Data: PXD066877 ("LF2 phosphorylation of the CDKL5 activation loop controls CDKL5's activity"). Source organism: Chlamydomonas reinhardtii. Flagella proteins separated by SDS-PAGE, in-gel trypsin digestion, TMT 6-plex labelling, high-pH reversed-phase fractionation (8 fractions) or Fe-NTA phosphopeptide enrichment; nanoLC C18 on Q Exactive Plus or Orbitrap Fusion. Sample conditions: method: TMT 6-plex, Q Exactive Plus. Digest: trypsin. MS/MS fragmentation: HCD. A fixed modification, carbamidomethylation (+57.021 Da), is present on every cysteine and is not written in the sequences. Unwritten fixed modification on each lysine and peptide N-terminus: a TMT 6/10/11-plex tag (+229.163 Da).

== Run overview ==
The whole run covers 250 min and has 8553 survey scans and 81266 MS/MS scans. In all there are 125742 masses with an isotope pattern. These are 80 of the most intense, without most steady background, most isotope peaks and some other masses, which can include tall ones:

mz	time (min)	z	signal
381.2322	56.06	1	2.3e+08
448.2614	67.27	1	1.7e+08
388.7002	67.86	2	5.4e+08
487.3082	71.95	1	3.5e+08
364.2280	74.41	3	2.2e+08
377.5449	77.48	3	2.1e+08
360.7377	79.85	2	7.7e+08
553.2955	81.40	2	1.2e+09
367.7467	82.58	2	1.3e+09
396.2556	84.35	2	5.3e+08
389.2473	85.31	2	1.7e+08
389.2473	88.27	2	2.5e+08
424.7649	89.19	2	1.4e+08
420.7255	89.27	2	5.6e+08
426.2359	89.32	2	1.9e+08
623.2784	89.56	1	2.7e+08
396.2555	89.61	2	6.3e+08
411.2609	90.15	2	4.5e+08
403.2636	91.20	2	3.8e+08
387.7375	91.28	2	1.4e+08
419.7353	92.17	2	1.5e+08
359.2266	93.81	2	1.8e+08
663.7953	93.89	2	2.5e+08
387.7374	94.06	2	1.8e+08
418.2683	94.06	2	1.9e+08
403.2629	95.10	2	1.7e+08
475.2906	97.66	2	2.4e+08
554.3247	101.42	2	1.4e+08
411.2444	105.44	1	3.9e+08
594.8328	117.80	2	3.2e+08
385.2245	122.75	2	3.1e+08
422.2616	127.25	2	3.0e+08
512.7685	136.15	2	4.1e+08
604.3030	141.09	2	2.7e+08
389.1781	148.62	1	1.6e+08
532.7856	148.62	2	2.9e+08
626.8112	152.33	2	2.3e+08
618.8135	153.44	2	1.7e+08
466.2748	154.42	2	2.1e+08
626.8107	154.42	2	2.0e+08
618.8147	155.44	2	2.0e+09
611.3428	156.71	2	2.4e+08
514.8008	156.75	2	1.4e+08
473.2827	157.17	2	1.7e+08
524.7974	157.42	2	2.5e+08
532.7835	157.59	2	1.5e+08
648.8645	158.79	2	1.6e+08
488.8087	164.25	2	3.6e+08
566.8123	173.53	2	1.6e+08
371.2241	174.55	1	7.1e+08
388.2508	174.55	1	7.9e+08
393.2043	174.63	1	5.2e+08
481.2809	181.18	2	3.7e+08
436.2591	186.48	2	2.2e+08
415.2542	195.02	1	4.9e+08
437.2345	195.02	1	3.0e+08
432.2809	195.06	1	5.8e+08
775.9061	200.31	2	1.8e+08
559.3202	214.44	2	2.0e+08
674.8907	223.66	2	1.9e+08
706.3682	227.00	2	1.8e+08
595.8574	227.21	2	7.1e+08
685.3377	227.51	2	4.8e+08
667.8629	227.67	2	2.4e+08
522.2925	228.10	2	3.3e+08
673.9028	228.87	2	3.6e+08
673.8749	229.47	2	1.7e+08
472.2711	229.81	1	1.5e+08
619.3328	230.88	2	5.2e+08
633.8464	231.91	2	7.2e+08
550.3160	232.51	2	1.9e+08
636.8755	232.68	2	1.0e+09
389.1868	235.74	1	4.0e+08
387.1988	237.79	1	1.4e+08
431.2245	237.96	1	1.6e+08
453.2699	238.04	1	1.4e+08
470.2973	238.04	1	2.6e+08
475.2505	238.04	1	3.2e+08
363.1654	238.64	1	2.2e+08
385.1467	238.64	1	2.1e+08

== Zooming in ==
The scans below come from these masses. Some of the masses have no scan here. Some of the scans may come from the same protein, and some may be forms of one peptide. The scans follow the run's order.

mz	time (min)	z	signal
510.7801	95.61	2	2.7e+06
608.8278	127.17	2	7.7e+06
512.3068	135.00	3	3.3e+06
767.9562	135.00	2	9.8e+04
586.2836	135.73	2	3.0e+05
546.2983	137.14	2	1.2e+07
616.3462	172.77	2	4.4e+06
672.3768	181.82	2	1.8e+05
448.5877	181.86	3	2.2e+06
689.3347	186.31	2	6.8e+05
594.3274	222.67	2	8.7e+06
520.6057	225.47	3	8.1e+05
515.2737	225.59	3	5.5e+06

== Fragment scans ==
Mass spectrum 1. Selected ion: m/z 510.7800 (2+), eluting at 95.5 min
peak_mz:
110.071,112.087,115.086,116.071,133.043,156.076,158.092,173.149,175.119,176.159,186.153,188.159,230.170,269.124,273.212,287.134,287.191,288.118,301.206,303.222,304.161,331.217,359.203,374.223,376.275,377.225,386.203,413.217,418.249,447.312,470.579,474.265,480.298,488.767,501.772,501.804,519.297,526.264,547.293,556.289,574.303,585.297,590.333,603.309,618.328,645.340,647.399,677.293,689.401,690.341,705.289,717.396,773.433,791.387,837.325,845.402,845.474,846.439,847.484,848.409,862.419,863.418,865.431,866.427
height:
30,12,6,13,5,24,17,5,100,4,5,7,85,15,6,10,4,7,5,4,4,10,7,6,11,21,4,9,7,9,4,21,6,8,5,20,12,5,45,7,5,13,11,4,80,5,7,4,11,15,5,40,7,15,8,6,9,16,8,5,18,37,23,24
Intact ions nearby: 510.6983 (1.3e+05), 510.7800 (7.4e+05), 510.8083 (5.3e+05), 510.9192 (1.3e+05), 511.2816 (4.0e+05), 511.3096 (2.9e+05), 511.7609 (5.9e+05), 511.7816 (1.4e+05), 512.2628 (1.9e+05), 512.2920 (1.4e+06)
Sequence: TSEAVER (prob. 99%)
From: Cilia- and flagella-associated protein 43 (CFAP43, A8JAF2)
Explained peaks: y1 (175.12) | y2 (304.16) | y4 (474.27) | y5 (603.31) | y6 (690.34) | b1 (331.22) | b2 (418.25) | b3 (547.29) | b4 (618.33) | b5 (717.40) | b6 (846.44) | y1-NH3 (158.09) | y2-NH3 (287.13) | y3-NH3 (386.20) | y5-H2O (585.30) | a1 (303.22) | a3 (519.30) | a4 (590.33) | a5 (689.40) | parent-H2O++ (501.77) | internal SEA (288.12) | R-NH3 immonium (112.09) | intact tag (230.17)

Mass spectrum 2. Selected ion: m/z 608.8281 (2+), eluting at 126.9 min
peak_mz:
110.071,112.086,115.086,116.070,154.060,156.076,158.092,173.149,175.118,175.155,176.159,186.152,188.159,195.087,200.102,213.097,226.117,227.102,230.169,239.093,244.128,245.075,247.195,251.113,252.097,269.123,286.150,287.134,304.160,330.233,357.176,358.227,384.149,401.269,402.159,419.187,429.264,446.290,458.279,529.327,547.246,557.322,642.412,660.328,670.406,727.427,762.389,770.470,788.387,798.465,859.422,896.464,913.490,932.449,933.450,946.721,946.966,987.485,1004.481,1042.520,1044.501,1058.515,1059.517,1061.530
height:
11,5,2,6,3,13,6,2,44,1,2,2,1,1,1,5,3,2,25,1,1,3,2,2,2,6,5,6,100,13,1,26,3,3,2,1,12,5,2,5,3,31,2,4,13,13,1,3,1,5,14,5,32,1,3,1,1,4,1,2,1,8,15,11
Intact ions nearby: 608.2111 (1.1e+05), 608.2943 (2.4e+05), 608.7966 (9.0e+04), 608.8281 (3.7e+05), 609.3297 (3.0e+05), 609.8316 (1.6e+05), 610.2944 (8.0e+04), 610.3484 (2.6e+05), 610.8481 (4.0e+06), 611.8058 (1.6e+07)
Sequence: QAQLGADER (prob. 99%)
From: Cilia- and flagella-associated protein 43 (CFAP43, A8JAF2)
Explained peaks: y1 (175.12) | y2 (304.16) | y3 (419.19) | y5 (547.25) | y6 (660.33) | y7 (788.39) | y8 (859.42) | b1 (358.23) | b2 (429.26) | b3 (557.32) | b4 (670.41) | b5 (727.43) | b6 (798.47) | b7 (913.49) | y1-NH3 (158.09) | y2-H2O (286.15) | y2-NH3 (287.13) | y3-NH3 (402.16) | b7-NH3 (896.46) | a1 (330.23) | a2 (401.27) | a3 (529.33) | a4 (642.41) | a6 (770.47) | internal AQ (200.10) | internal DE (245.08) | internal LGAD (357.18) | R-NH3 immonium (112.09) | intact tag (230.17)

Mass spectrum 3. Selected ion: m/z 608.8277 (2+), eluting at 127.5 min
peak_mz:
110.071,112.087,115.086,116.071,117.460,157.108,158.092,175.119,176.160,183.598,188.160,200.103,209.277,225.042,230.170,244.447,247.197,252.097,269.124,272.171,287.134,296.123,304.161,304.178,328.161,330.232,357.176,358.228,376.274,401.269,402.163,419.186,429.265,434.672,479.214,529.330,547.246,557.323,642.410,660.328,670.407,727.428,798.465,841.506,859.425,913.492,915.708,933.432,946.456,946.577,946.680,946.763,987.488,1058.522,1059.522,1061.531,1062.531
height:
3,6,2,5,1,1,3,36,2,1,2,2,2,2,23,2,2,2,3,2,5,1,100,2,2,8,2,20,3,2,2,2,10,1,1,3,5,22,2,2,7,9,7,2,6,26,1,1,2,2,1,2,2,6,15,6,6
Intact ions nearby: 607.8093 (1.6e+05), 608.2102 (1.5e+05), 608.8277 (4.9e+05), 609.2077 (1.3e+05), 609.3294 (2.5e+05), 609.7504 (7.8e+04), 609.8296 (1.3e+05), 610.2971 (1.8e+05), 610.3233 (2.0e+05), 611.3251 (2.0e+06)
Same precursor as scan 2. The peaks in common include that scan's b6, b7, y1, y2, y3, y5, y6 and y8.
Sequence: QAQLGADER (prob. 99%)
From: Cilia- and flagella-associated protein 43 (CFAP43, A8JAF2)
Explained peaks: y1 (175.12) | y2 (304.16) | y3 (419.19) | y5 (547.25) | y6 (660.33) | y8 (859.43) | b1 (358.23) | b2 (429.27) | b3 (557.32) | b4 (670.41) | b5 (727.43) | b6 (798.47) | b7 (913.49) | y1-H2O (157.11) | y1-NH3 (158.09) | y2-NH3 (287.13) | y3-NH3 (402.16) | a1 (330.23) | a2 (401.27) | a3 (529.33) | a4 (642.41) | internal AQ (200.10) | internal LGAD (357.18) | R-NH3 immonium (112.09) | intact tag (230.17)

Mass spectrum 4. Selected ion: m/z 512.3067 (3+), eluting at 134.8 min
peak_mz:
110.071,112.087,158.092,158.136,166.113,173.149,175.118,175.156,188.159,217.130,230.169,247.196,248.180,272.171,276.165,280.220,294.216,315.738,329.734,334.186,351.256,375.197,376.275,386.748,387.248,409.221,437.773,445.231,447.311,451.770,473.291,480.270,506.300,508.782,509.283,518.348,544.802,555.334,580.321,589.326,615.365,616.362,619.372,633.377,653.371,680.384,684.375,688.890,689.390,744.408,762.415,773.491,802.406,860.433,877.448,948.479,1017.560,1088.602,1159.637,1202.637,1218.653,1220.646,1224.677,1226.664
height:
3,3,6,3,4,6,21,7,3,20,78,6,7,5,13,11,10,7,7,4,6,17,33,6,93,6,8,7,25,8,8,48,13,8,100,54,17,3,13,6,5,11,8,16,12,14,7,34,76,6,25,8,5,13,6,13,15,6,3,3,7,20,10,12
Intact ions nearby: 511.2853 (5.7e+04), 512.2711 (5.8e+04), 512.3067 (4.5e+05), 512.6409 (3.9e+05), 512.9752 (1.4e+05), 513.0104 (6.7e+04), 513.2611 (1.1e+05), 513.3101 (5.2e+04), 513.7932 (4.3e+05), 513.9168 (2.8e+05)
Sequence: KADEDAAK (prob. 99%)
From: Cilia- and flagella-associated protein 43 (CFAP43, A8JAF2)
Explained peaks: y1 (376.28) | y2 (447.31) | y3 (518.35) | y4 (633.38) | y5 (762.42) | y6 (877.45) | y7 (948.48) | b1++ (294.22) | b2++ (329.73) | b3 (773.49) | b3++ (387.25) | b4++ (451.77) | b5 (1017.56) | b5++ (509.28) | b6 (1088.60) | b6++ (544.80) | b7 (1159.64) | b7++ (580.32) | y4-H2O (615.37) | y5-H2O (744.41) | parent-H2O+++ (506.30) | intact tag (230.17)

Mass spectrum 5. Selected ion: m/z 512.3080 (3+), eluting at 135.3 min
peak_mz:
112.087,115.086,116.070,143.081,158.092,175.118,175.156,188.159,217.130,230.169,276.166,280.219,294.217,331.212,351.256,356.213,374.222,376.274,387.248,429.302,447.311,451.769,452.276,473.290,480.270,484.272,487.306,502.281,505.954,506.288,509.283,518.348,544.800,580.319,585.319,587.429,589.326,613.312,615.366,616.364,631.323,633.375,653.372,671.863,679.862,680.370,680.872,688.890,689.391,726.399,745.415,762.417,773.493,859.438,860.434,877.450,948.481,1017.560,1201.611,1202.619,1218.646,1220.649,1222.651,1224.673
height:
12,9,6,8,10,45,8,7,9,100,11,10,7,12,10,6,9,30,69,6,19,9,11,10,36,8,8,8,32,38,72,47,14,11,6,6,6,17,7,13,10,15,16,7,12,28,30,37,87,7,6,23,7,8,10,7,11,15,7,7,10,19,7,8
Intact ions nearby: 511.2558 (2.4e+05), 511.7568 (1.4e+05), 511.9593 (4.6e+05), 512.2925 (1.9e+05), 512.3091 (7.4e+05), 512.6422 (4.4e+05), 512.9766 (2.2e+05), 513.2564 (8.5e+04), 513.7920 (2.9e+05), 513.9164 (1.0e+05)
Same precursor as scan 4. The peaks in common include scan 4's b7++, y1, y2, y3, y4, y5, y6 and y7.
Sequence: KADEDAAK (prob. 99%)
From: Cilia- and flagella-associated protein 43 (CFAP43, A8JAF2)
Explained peaks: y1 (376.27) | y2 (447.31) | y3 (518.35) | y4 (633.38) | y5 (762.42) | y6 (877.45) | y7 (948.48) | b1 (587.43) | b1++ (294.22) | b3 (773.49) | b3++ (387.25) | b4++ (451.77) | b5 (1017.56) | b5++ (509.28) | b6++ (544.80) | b7++ (580.32) | y2-H2O (429.30) | y4-H2O (615.37) | y6-H2O (859.44) | intact tag (230.17)

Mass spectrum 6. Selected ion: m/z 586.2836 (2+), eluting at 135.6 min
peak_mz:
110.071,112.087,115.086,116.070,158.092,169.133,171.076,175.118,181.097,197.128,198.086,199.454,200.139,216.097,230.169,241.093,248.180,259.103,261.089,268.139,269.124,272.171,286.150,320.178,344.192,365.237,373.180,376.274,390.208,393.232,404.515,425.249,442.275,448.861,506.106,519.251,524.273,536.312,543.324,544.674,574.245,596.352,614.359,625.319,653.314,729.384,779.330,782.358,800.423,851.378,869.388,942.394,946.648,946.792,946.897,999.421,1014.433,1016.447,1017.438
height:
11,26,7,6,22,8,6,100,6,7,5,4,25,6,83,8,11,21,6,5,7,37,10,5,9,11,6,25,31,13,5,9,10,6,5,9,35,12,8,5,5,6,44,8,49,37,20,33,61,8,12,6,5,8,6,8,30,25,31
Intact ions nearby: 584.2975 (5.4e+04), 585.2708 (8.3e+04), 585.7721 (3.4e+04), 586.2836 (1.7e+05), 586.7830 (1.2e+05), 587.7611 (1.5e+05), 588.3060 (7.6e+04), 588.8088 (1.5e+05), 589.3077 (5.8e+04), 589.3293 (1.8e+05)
Sequence: YMEESQR (prob. 90%)
From: EF-hand domain-containing protein (CHLRE_06g289800v5, A8J2H0)
Explained peaks: y1 (175.12) | y3 (390.21) | y4 (519.25) | y6 (779.33) | b1 (393.23) | b2 (524.27) | b3 (653.31) | b4 (782.36) | b5 (869.39) | y1-NH3 (158.09) | y2-NH3 (286.15) | y3-NH3 (373.18) | b5-H2O (851.38) | a1 (365.24) | a3 (625.32) | R-NH3 immonium (112.09) | intact tag (230.17)

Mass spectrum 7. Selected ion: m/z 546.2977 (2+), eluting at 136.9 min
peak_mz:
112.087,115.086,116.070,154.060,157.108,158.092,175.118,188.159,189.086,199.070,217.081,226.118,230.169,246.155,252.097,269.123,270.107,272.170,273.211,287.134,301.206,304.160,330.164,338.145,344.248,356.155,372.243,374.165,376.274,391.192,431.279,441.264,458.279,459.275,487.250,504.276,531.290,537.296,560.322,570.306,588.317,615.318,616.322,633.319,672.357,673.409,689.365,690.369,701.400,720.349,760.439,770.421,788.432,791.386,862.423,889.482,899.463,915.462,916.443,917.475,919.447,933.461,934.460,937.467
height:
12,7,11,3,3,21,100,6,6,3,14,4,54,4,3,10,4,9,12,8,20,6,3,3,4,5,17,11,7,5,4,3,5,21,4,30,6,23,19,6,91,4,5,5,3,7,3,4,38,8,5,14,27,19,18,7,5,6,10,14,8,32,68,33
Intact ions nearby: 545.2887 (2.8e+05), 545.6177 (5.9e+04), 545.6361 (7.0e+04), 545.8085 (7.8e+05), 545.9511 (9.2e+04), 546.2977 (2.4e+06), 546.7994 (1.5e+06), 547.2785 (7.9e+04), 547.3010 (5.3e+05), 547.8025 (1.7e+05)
Sequence: AASELSER (prob. 99%)
From: Cilia- and flagella-associated protein 43 (CFAP43, A8JAF2)
Explained peaks: y1 (175.12) | y2 (304.16) | y3 (391.19) | y4 (504.28) | y5 (633.32) | y6 (720.35) | y7 (791.39) | b1 (301.21) | b2 (372.24) | b3 (459.28) | b4 (588.32) | b5 (701.40) | b6 (788.43) | b7 (917.48) | y1-H2O (157.11) | y1-NH3 (158.09) | y2-NH3 (287.13) | y3-NH3 (374.17) | y4-NH3 (487.25) | b3-H2O (441.26) | b4-H2O (570.31) | b6-H2O (770.42) | b7-H2O (899.46) | a1 (273.21) | a2 (344.25) | a3 (431.28) | a4 (560.32) | a5 (673.41) | a6 (760.44) | a7 (889.48) | parent-H2O++ (537.30) | internal SE-CO (189.09) | internal SE-H2O (199.07) | internal SE (217.08) | internal SEL (330.16) | R-NH3 immonium (112.09) | intact tag (230.17)

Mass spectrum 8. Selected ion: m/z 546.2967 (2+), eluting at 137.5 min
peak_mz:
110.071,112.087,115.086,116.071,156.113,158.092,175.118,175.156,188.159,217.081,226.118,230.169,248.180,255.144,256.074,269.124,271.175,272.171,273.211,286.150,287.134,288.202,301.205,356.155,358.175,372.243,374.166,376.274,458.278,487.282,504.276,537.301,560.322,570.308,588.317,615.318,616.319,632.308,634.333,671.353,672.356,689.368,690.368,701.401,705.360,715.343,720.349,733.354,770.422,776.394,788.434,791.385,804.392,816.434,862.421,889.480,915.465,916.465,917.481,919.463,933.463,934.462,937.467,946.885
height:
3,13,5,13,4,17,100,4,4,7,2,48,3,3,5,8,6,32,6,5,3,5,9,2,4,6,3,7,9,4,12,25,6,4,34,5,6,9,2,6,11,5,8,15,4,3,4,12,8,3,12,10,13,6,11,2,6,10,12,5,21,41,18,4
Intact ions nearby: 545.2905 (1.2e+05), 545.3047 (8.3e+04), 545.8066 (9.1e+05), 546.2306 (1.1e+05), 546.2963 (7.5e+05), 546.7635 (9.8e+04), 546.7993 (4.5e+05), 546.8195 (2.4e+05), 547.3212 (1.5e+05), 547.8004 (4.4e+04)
Same precursor as scan 7. Shared peaks include scan 7's b4, b5, b6, b7, y1, y4, y6 and y7.
Sequence: AASELSER (prob. 98%)
From: Cilia- and flagella-associated protein 43 (CFAP43, A8JAF2)
Explained peaks: y1 (175.12) | y4 (504.28) | y6 (720.35) | y7 (791.39) | b1 (301.21) | b2 (372.24) | b4 (588.32) | b5 (701.40) | b6 (788.43) | b7 (917.48) | y1-NH3 (158.09) | y2-H2O (286.15) | y2-NH3 (287.13) | y3-NH3 (374.17) | b4-H2O (570.31) | b6-H2O (770.42) | a1 (273.21) | a4 (560.32) | a7 (889.48) | internal SE (217.08) | R-NH3 immonium (112.09) | intact tag (230.17)

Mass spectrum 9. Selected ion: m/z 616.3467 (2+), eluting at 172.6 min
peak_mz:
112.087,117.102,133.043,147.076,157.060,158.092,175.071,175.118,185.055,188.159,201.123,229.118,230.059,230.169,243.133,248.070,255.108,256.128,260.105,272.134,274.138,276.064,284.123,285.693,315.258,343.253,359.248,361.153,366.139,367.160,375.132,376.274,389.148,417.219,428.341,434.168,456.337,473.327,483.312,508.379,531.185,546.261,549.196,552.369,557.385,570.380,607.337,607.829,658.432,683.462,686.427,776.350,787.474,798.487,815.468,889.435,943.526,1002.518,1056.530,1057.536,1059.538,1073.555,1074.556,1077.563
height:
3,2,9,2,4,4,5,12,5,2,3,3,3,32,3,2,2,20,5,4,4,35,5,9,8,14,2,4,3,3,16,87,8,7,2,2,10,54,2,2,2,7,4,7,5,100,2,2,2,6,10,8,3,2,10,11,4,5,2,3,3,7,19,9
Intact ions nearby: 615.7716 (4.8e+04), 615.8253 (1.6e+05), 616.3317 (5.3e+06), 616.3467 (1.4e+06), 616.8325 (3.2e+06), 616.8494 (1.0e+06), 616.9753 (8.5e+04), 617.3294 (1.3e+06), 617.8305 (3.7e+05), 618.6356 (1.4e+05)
Sequence: LITEEQNR (prob. 99%)
From: Cilia- and flagella-associated protein 43 (CFAP43, A8JAF2)
Explained peaks: y1 (175.12) | y3 (417.22) | y4 (546.26) | y6 (776.35) | y7 (889.44) | b1 (343.25) | b2 (456.34) | b3 (557.39) | b4 (686.43) | b5 (815.47) | b6 (943.53) | y1-NH3 (158.09) | y2-NH3 (272.13) | a1 (315.26) | a2 (428.34) | a4 (658.43) | a5 (787.47) | parent-H2O++ (607.34) | parent-NH3++ (607.83) | R-NH3 immonium (112.09) | intact tag (230.17)

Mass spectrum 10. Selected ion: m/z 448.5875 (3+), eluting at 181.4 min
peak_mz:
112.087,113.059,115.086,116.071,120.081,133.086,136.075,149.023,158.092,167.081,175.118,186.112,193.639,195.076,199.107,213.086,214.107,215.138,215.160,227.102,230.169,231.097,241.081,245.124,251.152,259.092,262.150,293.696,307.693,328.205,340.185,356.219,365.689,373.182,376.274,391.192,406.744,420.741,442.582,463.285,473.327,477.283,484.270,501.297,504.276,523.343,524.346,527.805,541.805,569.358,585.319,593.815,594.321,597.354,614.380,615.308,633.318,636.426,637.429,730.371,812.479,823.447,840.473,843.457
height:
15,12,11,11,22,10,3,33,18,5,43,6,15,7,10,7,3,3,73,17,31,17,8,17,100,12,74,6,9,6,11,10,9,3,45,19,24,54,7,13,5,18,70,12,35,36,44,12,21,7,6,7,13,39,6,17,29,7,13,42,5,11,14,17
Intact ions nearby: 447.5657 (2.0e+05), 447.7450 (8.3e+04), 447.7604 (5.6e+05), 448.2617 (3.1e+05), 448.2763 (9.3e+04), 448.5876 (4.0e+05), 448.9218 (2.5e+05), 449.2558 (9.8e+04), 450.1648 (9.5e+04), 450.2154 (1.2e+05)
Sequence: RDLPELESR (prob. 99%)
From: Cilia- and flagella-associated protein 43 (CFAP43, A8JAF2)
Explained peaks: y1 (175.12) | y2 (262.15) | y3 (391.19) | y4 (504.28) | y5 (633.32) | y6 (730.37) | y6++ (365.69) | y7 (843.46) | b1++ (193.64) | b2 (501.30) | b2++ (251.15) | b3 (614.38) | b3++ (307.69) | b4++ (356.22) | b5 (840.47) | b5++ (420.74) | b6++ (477.28) | b7++ (541.81) | b8++ (585.32) | y1-NH3 (158.09) | y2-NH3 (245.12) | y3-H2O (373.18) | y5-H2O (615.31) | b2-NH3 (484.27) | b3-NH3 (597.35) | b5-NH3 (823.45) | a5 (812.48) | parent-H2O+++ (442.58) | internal PE-CO (199.11) | internal PE (227.10) | internal LPE (340.19) | R-NH3 immonium (112.09) | intact tag (230.17)

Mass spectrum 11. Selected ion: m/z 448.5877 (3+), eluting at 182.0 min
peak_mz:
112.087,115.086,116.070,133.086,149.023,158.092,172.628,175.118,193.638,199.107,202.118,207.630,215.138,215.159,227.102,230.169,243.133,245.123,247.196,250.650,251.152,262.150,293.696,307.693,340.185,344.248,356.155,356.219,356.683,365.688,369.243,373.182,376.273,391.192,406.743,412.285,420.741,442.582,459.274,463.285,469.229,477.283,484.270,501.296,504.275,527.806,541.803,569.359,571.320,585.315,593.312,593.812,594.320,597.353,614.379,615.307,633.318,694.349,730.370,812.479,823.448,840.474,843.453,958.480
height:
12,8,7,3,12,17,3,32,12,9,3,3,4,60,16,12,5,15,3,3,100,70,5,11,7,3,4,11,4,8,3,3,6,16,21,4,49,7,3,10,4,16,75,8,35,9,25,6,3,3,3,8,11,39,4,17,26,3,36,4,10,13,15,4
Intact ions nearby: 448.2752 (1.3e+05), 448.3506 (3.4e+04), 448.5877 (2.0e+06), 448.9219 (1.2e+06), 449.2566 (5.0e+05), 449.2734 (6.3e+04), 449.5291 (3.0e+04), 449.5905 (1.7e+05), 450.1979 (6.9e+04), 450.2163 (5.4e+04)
Same precursor as scan 10. Shared peaks include that scan's y1, y2, y3, y4, y5, y6, y6++ and y7.
Sequence: RDLPELESR (prob. 99%)
From: Cilia- and flagella-associated protein 43 (CFAP43, A8JAF2)
Explained peaks: y1 (175.12) | y2 (262.15) | y3 (391.19) | y4 (504.28) | y5 (633.32) | y6 (730.37) | y6++ (365.69) | y7 (843.45) | y8 (958.48) | b1++ (193.64) | b2 (501.30) | b2++ (251.15) | b3 (614.38) | b3++ (307.69) | b4++ (356.22) | b5 (840.47) | b5++ (420.74) | b6++ (477.28) | b7++ (541.80) | b8++ (585.32) | y1-NH3 (158.09) | y2-NH3 (245.12) | y3-H2O (373.18) | y5-H2O (615.31) | y6-H2O++ (356.68) | b2-NH3 (484.27) | b3-NH3 (597.35) | b5-NH3 (823.45) | a5 (812.48) | parent-H2O+++ (442.58) | internal PE-CO (199.11) | internal EL-CO (215.14) | internal PE (227.10) | internal EL (243.13) | internal LPE (340.19) | internal PELE (469.23) | R-NH3 immonium (112.09) | intact tag (230.17)

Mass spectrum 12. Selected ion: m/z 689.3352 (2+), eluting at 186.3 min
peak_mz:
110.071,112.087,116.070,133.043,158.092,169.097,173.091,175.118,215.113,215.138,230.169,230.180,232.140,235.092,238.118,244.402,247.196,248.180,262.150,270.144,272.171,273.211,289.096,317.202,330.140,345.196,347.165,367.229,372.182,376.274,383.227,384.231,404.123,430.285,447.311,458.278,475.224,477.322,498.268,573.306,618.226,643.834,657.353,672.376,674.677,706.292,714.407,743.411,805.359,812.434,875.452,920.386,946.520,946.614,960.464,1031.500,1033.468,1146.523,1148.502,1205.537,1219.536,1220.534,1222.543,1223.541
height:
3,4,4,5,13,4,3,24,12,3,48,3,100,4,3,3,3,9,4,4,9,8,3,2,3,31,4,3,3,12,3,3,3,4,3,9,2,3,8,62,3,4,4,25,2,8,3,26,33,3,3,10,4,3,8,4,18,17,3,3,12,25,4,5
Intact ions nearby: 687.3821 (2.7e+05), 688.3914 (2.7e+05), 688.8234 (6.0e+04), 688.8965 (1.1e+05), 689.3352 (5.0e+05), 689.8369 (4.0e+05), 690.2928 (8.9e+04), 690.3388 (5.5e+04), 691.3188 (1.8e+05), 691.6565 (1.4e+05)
Sequence: DIDVACGADGR (prob. 99%)
From: MOSC domain-containing protein (ARC, F8UWQ7)
Explained peaks: y1 (175.12) | y2 (232.14) | y3 (347.17) | y5 (475.22) | y5++ (238.12) | y7 (706.29) | y8 (805.36) | y9 (920.39) | y10 (1033.47) | b1 (345.20) | b2 (458.28) | b3 (573.31) | b4 (672.38) | b5 (743.41) | b7 (960.46) | b8 (1031.50) | b9 (1146.52) | y1-NH3 (158.09) | y2-NH3 (215.11) | y3-NH3 (330.14) | y6-NH3 (618.23) | a1 (317.20) | a2 (430.29) | internal ACG (289.10) | internal CGAD (404.12) | R-NH3 immonium (112.09) | C(cam) immonium (133.04) | intact tag (230.17)

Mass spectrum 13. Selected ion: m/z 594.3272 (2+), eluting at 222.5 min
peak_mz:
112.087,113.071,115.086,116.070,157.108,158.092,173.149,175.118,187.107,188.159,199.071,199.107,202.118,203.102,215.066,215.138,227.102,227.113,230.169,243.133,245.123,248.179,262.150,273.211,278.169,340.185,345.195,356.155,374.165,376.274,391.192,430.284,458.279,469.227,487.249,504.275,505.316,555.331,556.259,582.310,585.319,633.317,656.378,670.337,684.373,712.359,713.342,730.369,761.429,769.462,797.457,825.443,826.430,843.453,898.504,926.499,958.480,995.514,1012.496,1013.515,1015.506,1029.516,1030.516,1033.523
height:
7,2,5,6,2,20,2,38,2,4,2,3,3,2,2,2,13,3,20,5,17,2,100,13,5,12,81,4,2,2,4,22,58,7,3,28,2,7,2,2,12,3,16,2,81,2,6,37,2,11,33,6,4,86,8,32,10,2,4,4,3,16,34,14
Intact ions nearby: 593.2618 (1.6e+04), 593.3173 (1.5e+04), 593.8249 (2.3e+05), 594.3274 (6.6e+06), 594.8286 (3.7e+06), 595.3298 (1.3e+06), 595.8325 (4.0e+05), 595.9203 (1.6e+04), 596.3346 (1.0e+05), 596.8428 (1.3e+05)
Compared with scan 10, this peptide measures about 156.10 Da lighter. Shared peaks include scan 10's y1, y2, y3, y4, y5, y6 and y7. Shifted by that mass: scan 10's b2 to 345.20 (b1 here), b3 to 458.28 (b2 here), b5 to 684.37 (b4 here).
Sequence: DLPELESR (prob. 99%)
From: Cilia- and flagella-associated protein 43 (CFAP43, A8JAF2)
Explained peaks: y1 (175.12) | y2 (262.15) | y3 (391.19) | y4 (504.28) | y5 (633.32) | y6 (730.37) | y7 (843.45) | b1 (345.20) | b2 (458.28) | b3 (555.33) | b4 (684.37) | b5 (797.46) | b6 (926.50) | y1-H2O (157.11) | y1-NH3 (158.09) | y2-NH3 (245.12) | y3-NH3 (374.17) | y4-NH3 (487.25) | y6-H2O (712.36) | y6-NH3 (713.34) | y7-H2O (825.44) | y7-NH3 (826.43) | b7-H2O (995.51) | a2 (430.28) | a4 (656.38) | a5 (769.46) | a6 (898.50) | parent-H2O++ (585.32) | internal PE-CO (199.11) | internal EL-CO (215.14) | internal PE (227.10) | internal EL (243.13) | internal LPE (340.19) | internal PELE (469.23) | internal PELES (556.26) | R-NH3 immonium (112.09) | intact tag (230.17)

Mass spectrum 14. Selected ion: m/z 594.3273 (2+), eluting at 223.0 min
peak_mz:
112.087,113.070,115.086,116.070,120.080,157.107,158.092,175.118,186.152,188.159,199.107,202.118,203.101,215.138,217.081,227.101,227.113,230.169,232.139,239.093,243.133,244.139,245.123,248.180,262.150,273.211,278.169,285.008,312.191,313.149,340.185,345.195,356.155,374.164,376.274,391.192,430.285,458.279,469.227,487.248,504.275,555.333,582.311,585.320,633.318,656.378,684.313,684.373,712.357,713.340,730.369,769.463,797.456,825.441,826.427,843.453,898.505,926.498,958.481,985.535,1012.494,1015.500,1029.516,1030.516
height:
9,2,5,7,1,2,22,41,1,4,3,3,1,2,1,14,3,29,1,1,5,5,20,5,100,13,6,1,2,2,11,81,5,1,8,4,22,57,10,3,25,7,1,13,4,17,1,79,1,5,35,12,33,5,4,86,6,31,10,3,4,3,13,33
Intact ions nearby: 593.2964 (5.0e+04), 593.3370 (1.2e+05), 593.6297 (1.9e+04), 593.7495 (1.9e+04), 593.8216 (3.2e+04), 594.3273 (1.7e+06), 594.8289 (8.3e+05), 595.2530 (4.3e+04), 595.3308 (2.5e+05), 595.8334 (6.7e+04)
The same precursor as scan 13. The peaks in common include that scan's b6, y1, y2, y3, y4, y5, y6 and y7.
Sequence: DLPELESR (prob. 99%)
From: Cilia- and flagella-associated protein 43 (CFAP43, A8JAF2)
Explained peaks: y1 (175.12) | y2 (262.15) | y3 (391.19) | y4 (504.28) | y5 (633.32) | y6 (730.37) | y7 (843.45) | b1 (345.20) | b2 (458.28) | b3 (555.33) | b4 (684.37) | b5 (797.46) | b6 (926.50) | y1-H2O (157.11) | y1-NH3 (158.09) | y2-H2O (244.14) | y2-NH3 (245.12) | y3-NH3 (374.16) | y4-NH3 (487.25) | y6-H2O (712.36) | y6-NH3 (713.34) | y7-H2O (825.44) | y7-NH3 (826.43) | a2 (430.29) | a4 (656.38) | a5 (769.46) | a6 (898.51) | parent-H2O++ (585.32) | internal PE-CO (199.11) | internal EL-CO (215.14) | internal ES (217.08) | internal PE (227.10) | internal EL (243.13) | internal LPE (340.19) | internal PELE (469.23) | R-NH3 immonium (112.09) | intact tag (230.17)

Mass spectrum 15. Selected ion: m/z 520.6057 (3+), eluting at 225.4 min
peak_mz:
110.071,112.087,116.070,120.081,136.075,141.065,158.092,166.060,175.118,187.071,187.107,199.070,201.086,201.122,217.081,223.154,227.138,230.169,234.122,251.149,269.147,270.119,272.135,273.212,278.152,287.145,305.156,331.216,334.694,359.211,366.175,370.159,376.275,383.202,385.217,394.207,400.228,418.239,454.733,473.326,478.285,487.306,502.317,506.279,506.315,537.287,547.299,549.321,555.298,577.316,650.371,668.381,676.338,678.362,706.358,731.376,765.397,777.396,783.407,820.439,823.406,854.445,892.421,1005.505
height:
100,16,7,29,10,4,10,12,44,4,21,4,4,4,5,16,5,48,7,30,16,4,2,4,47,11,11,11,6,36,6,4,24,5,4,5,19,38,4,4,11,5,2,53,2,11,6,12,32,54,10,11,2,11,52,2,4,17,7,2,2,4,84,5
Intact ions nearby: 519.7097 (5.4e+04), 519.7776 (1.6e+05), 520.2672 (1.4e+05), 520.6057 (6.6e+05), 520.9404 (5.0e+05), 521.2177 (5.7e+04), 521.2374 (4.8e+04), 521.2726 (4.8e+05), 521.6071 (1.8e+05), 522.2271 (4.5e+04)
Sequence: no confident match

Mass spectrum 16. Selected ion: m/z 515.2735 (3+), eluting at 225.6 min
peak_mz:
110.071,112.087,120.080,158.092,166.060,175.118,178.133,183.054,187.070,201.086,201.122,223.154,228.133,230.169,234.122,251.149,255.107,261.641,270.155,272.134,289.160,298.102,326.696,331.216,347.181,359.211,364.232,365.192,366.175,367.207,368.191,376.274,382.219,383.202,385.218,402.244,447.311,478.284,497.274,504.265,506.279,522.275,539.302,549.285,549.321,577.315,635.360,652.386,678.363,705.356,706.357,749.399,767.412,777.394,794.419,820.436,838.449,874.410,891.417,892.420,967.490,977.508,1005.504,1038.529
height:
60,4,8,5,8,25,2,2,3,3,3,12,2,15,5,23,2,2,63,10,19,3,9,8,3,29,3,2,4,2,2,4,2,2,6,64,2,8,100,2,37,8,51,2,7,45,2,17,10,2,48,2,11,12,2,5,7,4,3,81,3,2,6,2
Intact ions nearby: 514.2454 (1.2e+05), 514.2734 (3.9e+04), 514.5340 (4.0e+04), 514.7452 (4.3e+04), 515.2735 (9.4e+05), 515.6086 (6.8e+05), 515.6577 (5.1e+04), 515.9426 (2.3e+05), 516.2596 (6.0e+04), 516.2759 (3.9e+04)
Sequence: EFAEADIHLNR (prob. 99%)
From: Cilia- and flagella-associated protein 43 (CFAP43, A8JAF2)
Explained peaks: y1 (175.12) | y2 (289.16) | y3 (402.24) | y4 (539.30) | y4++ (270.16) | y5 (652.39) | y5++ (326.70) | y6 (767.41) | y7 (838.45) | y8 (967.49) | y9 (1038.53) | b1 (359.21) | b2 (506.28) | b3 (577.32) | b4 (706.36) | b5 (777.39) | b6 (892.42) | b7 (1005.50) | y1-NH3 (158.09) | y2-NH3 (272.13) | y3-NH3 (385.22) | y4-NH3 (522.28) | y4-NH3++ (261.64) | y5-NH3 (635.36) | y6-H2O (749.40) | y7-H2O (820.44) | b6-H2O (874.41) | a1 (331.22) | a2 (478.28) | a3 (549.32) | a4 (678.36) | a7 (977.51) | internal AD (187.07) | internal AE (201.09) | internal IH-CO (223.15) | internal LN (228.13) | internal IH (251.15) | internal IHL (364.23) | internal HLN (365.19) | internal DIH (366.18) | H immonium (110.07) | R-NH3 immonium (112.09) | F immonium (120.08) | intact tag (230.17)

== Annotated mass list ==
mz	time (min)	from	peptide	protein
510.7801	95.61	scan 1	TSEAVER	CFAP43
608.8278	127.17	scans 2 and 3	QAQLGADER	CFAP43
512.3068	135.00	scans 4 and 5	KADEDAAK	CFAP43
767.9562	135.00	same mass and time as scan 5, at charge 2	KADEDAAK	CFAP43
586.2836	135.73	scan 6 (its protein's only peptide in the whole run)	YMEESQR	EF-hand domain-containing protein (A8J2H0) (rests on one peptide)
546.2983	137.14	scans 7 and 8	AASELSER	CFAP43
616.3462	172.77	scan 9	LITEEQNR	CFAP43
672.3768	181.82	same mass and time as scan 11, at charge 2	RDLPELESR	CFAP43
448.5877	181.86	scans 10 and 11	RDLPELESR	CFAP43
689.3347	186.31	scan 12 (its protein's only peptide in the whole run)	DIDVACGADGR	ARC (rests on one peptide)
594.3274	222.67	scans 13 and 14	DLPELESR	CFAP43
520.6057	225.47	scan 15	unassigned	-
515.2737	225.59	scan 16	EFAEADIHLNR	CFAP43

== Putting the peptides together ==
- Scans 1, 2, 3, 4, 5, 7, 8, 9, 10, 11, 13, 14 and 16: 8 peptides of Cilia- and flagella-associated protein 43 (CFAP43, A8JAF2). These scans cover residues 1030-1037, 1092-1099, 1137-1143, 1159-1166, 1177-1185, 1194-1204 and 1423-1431 of its 1719 residues.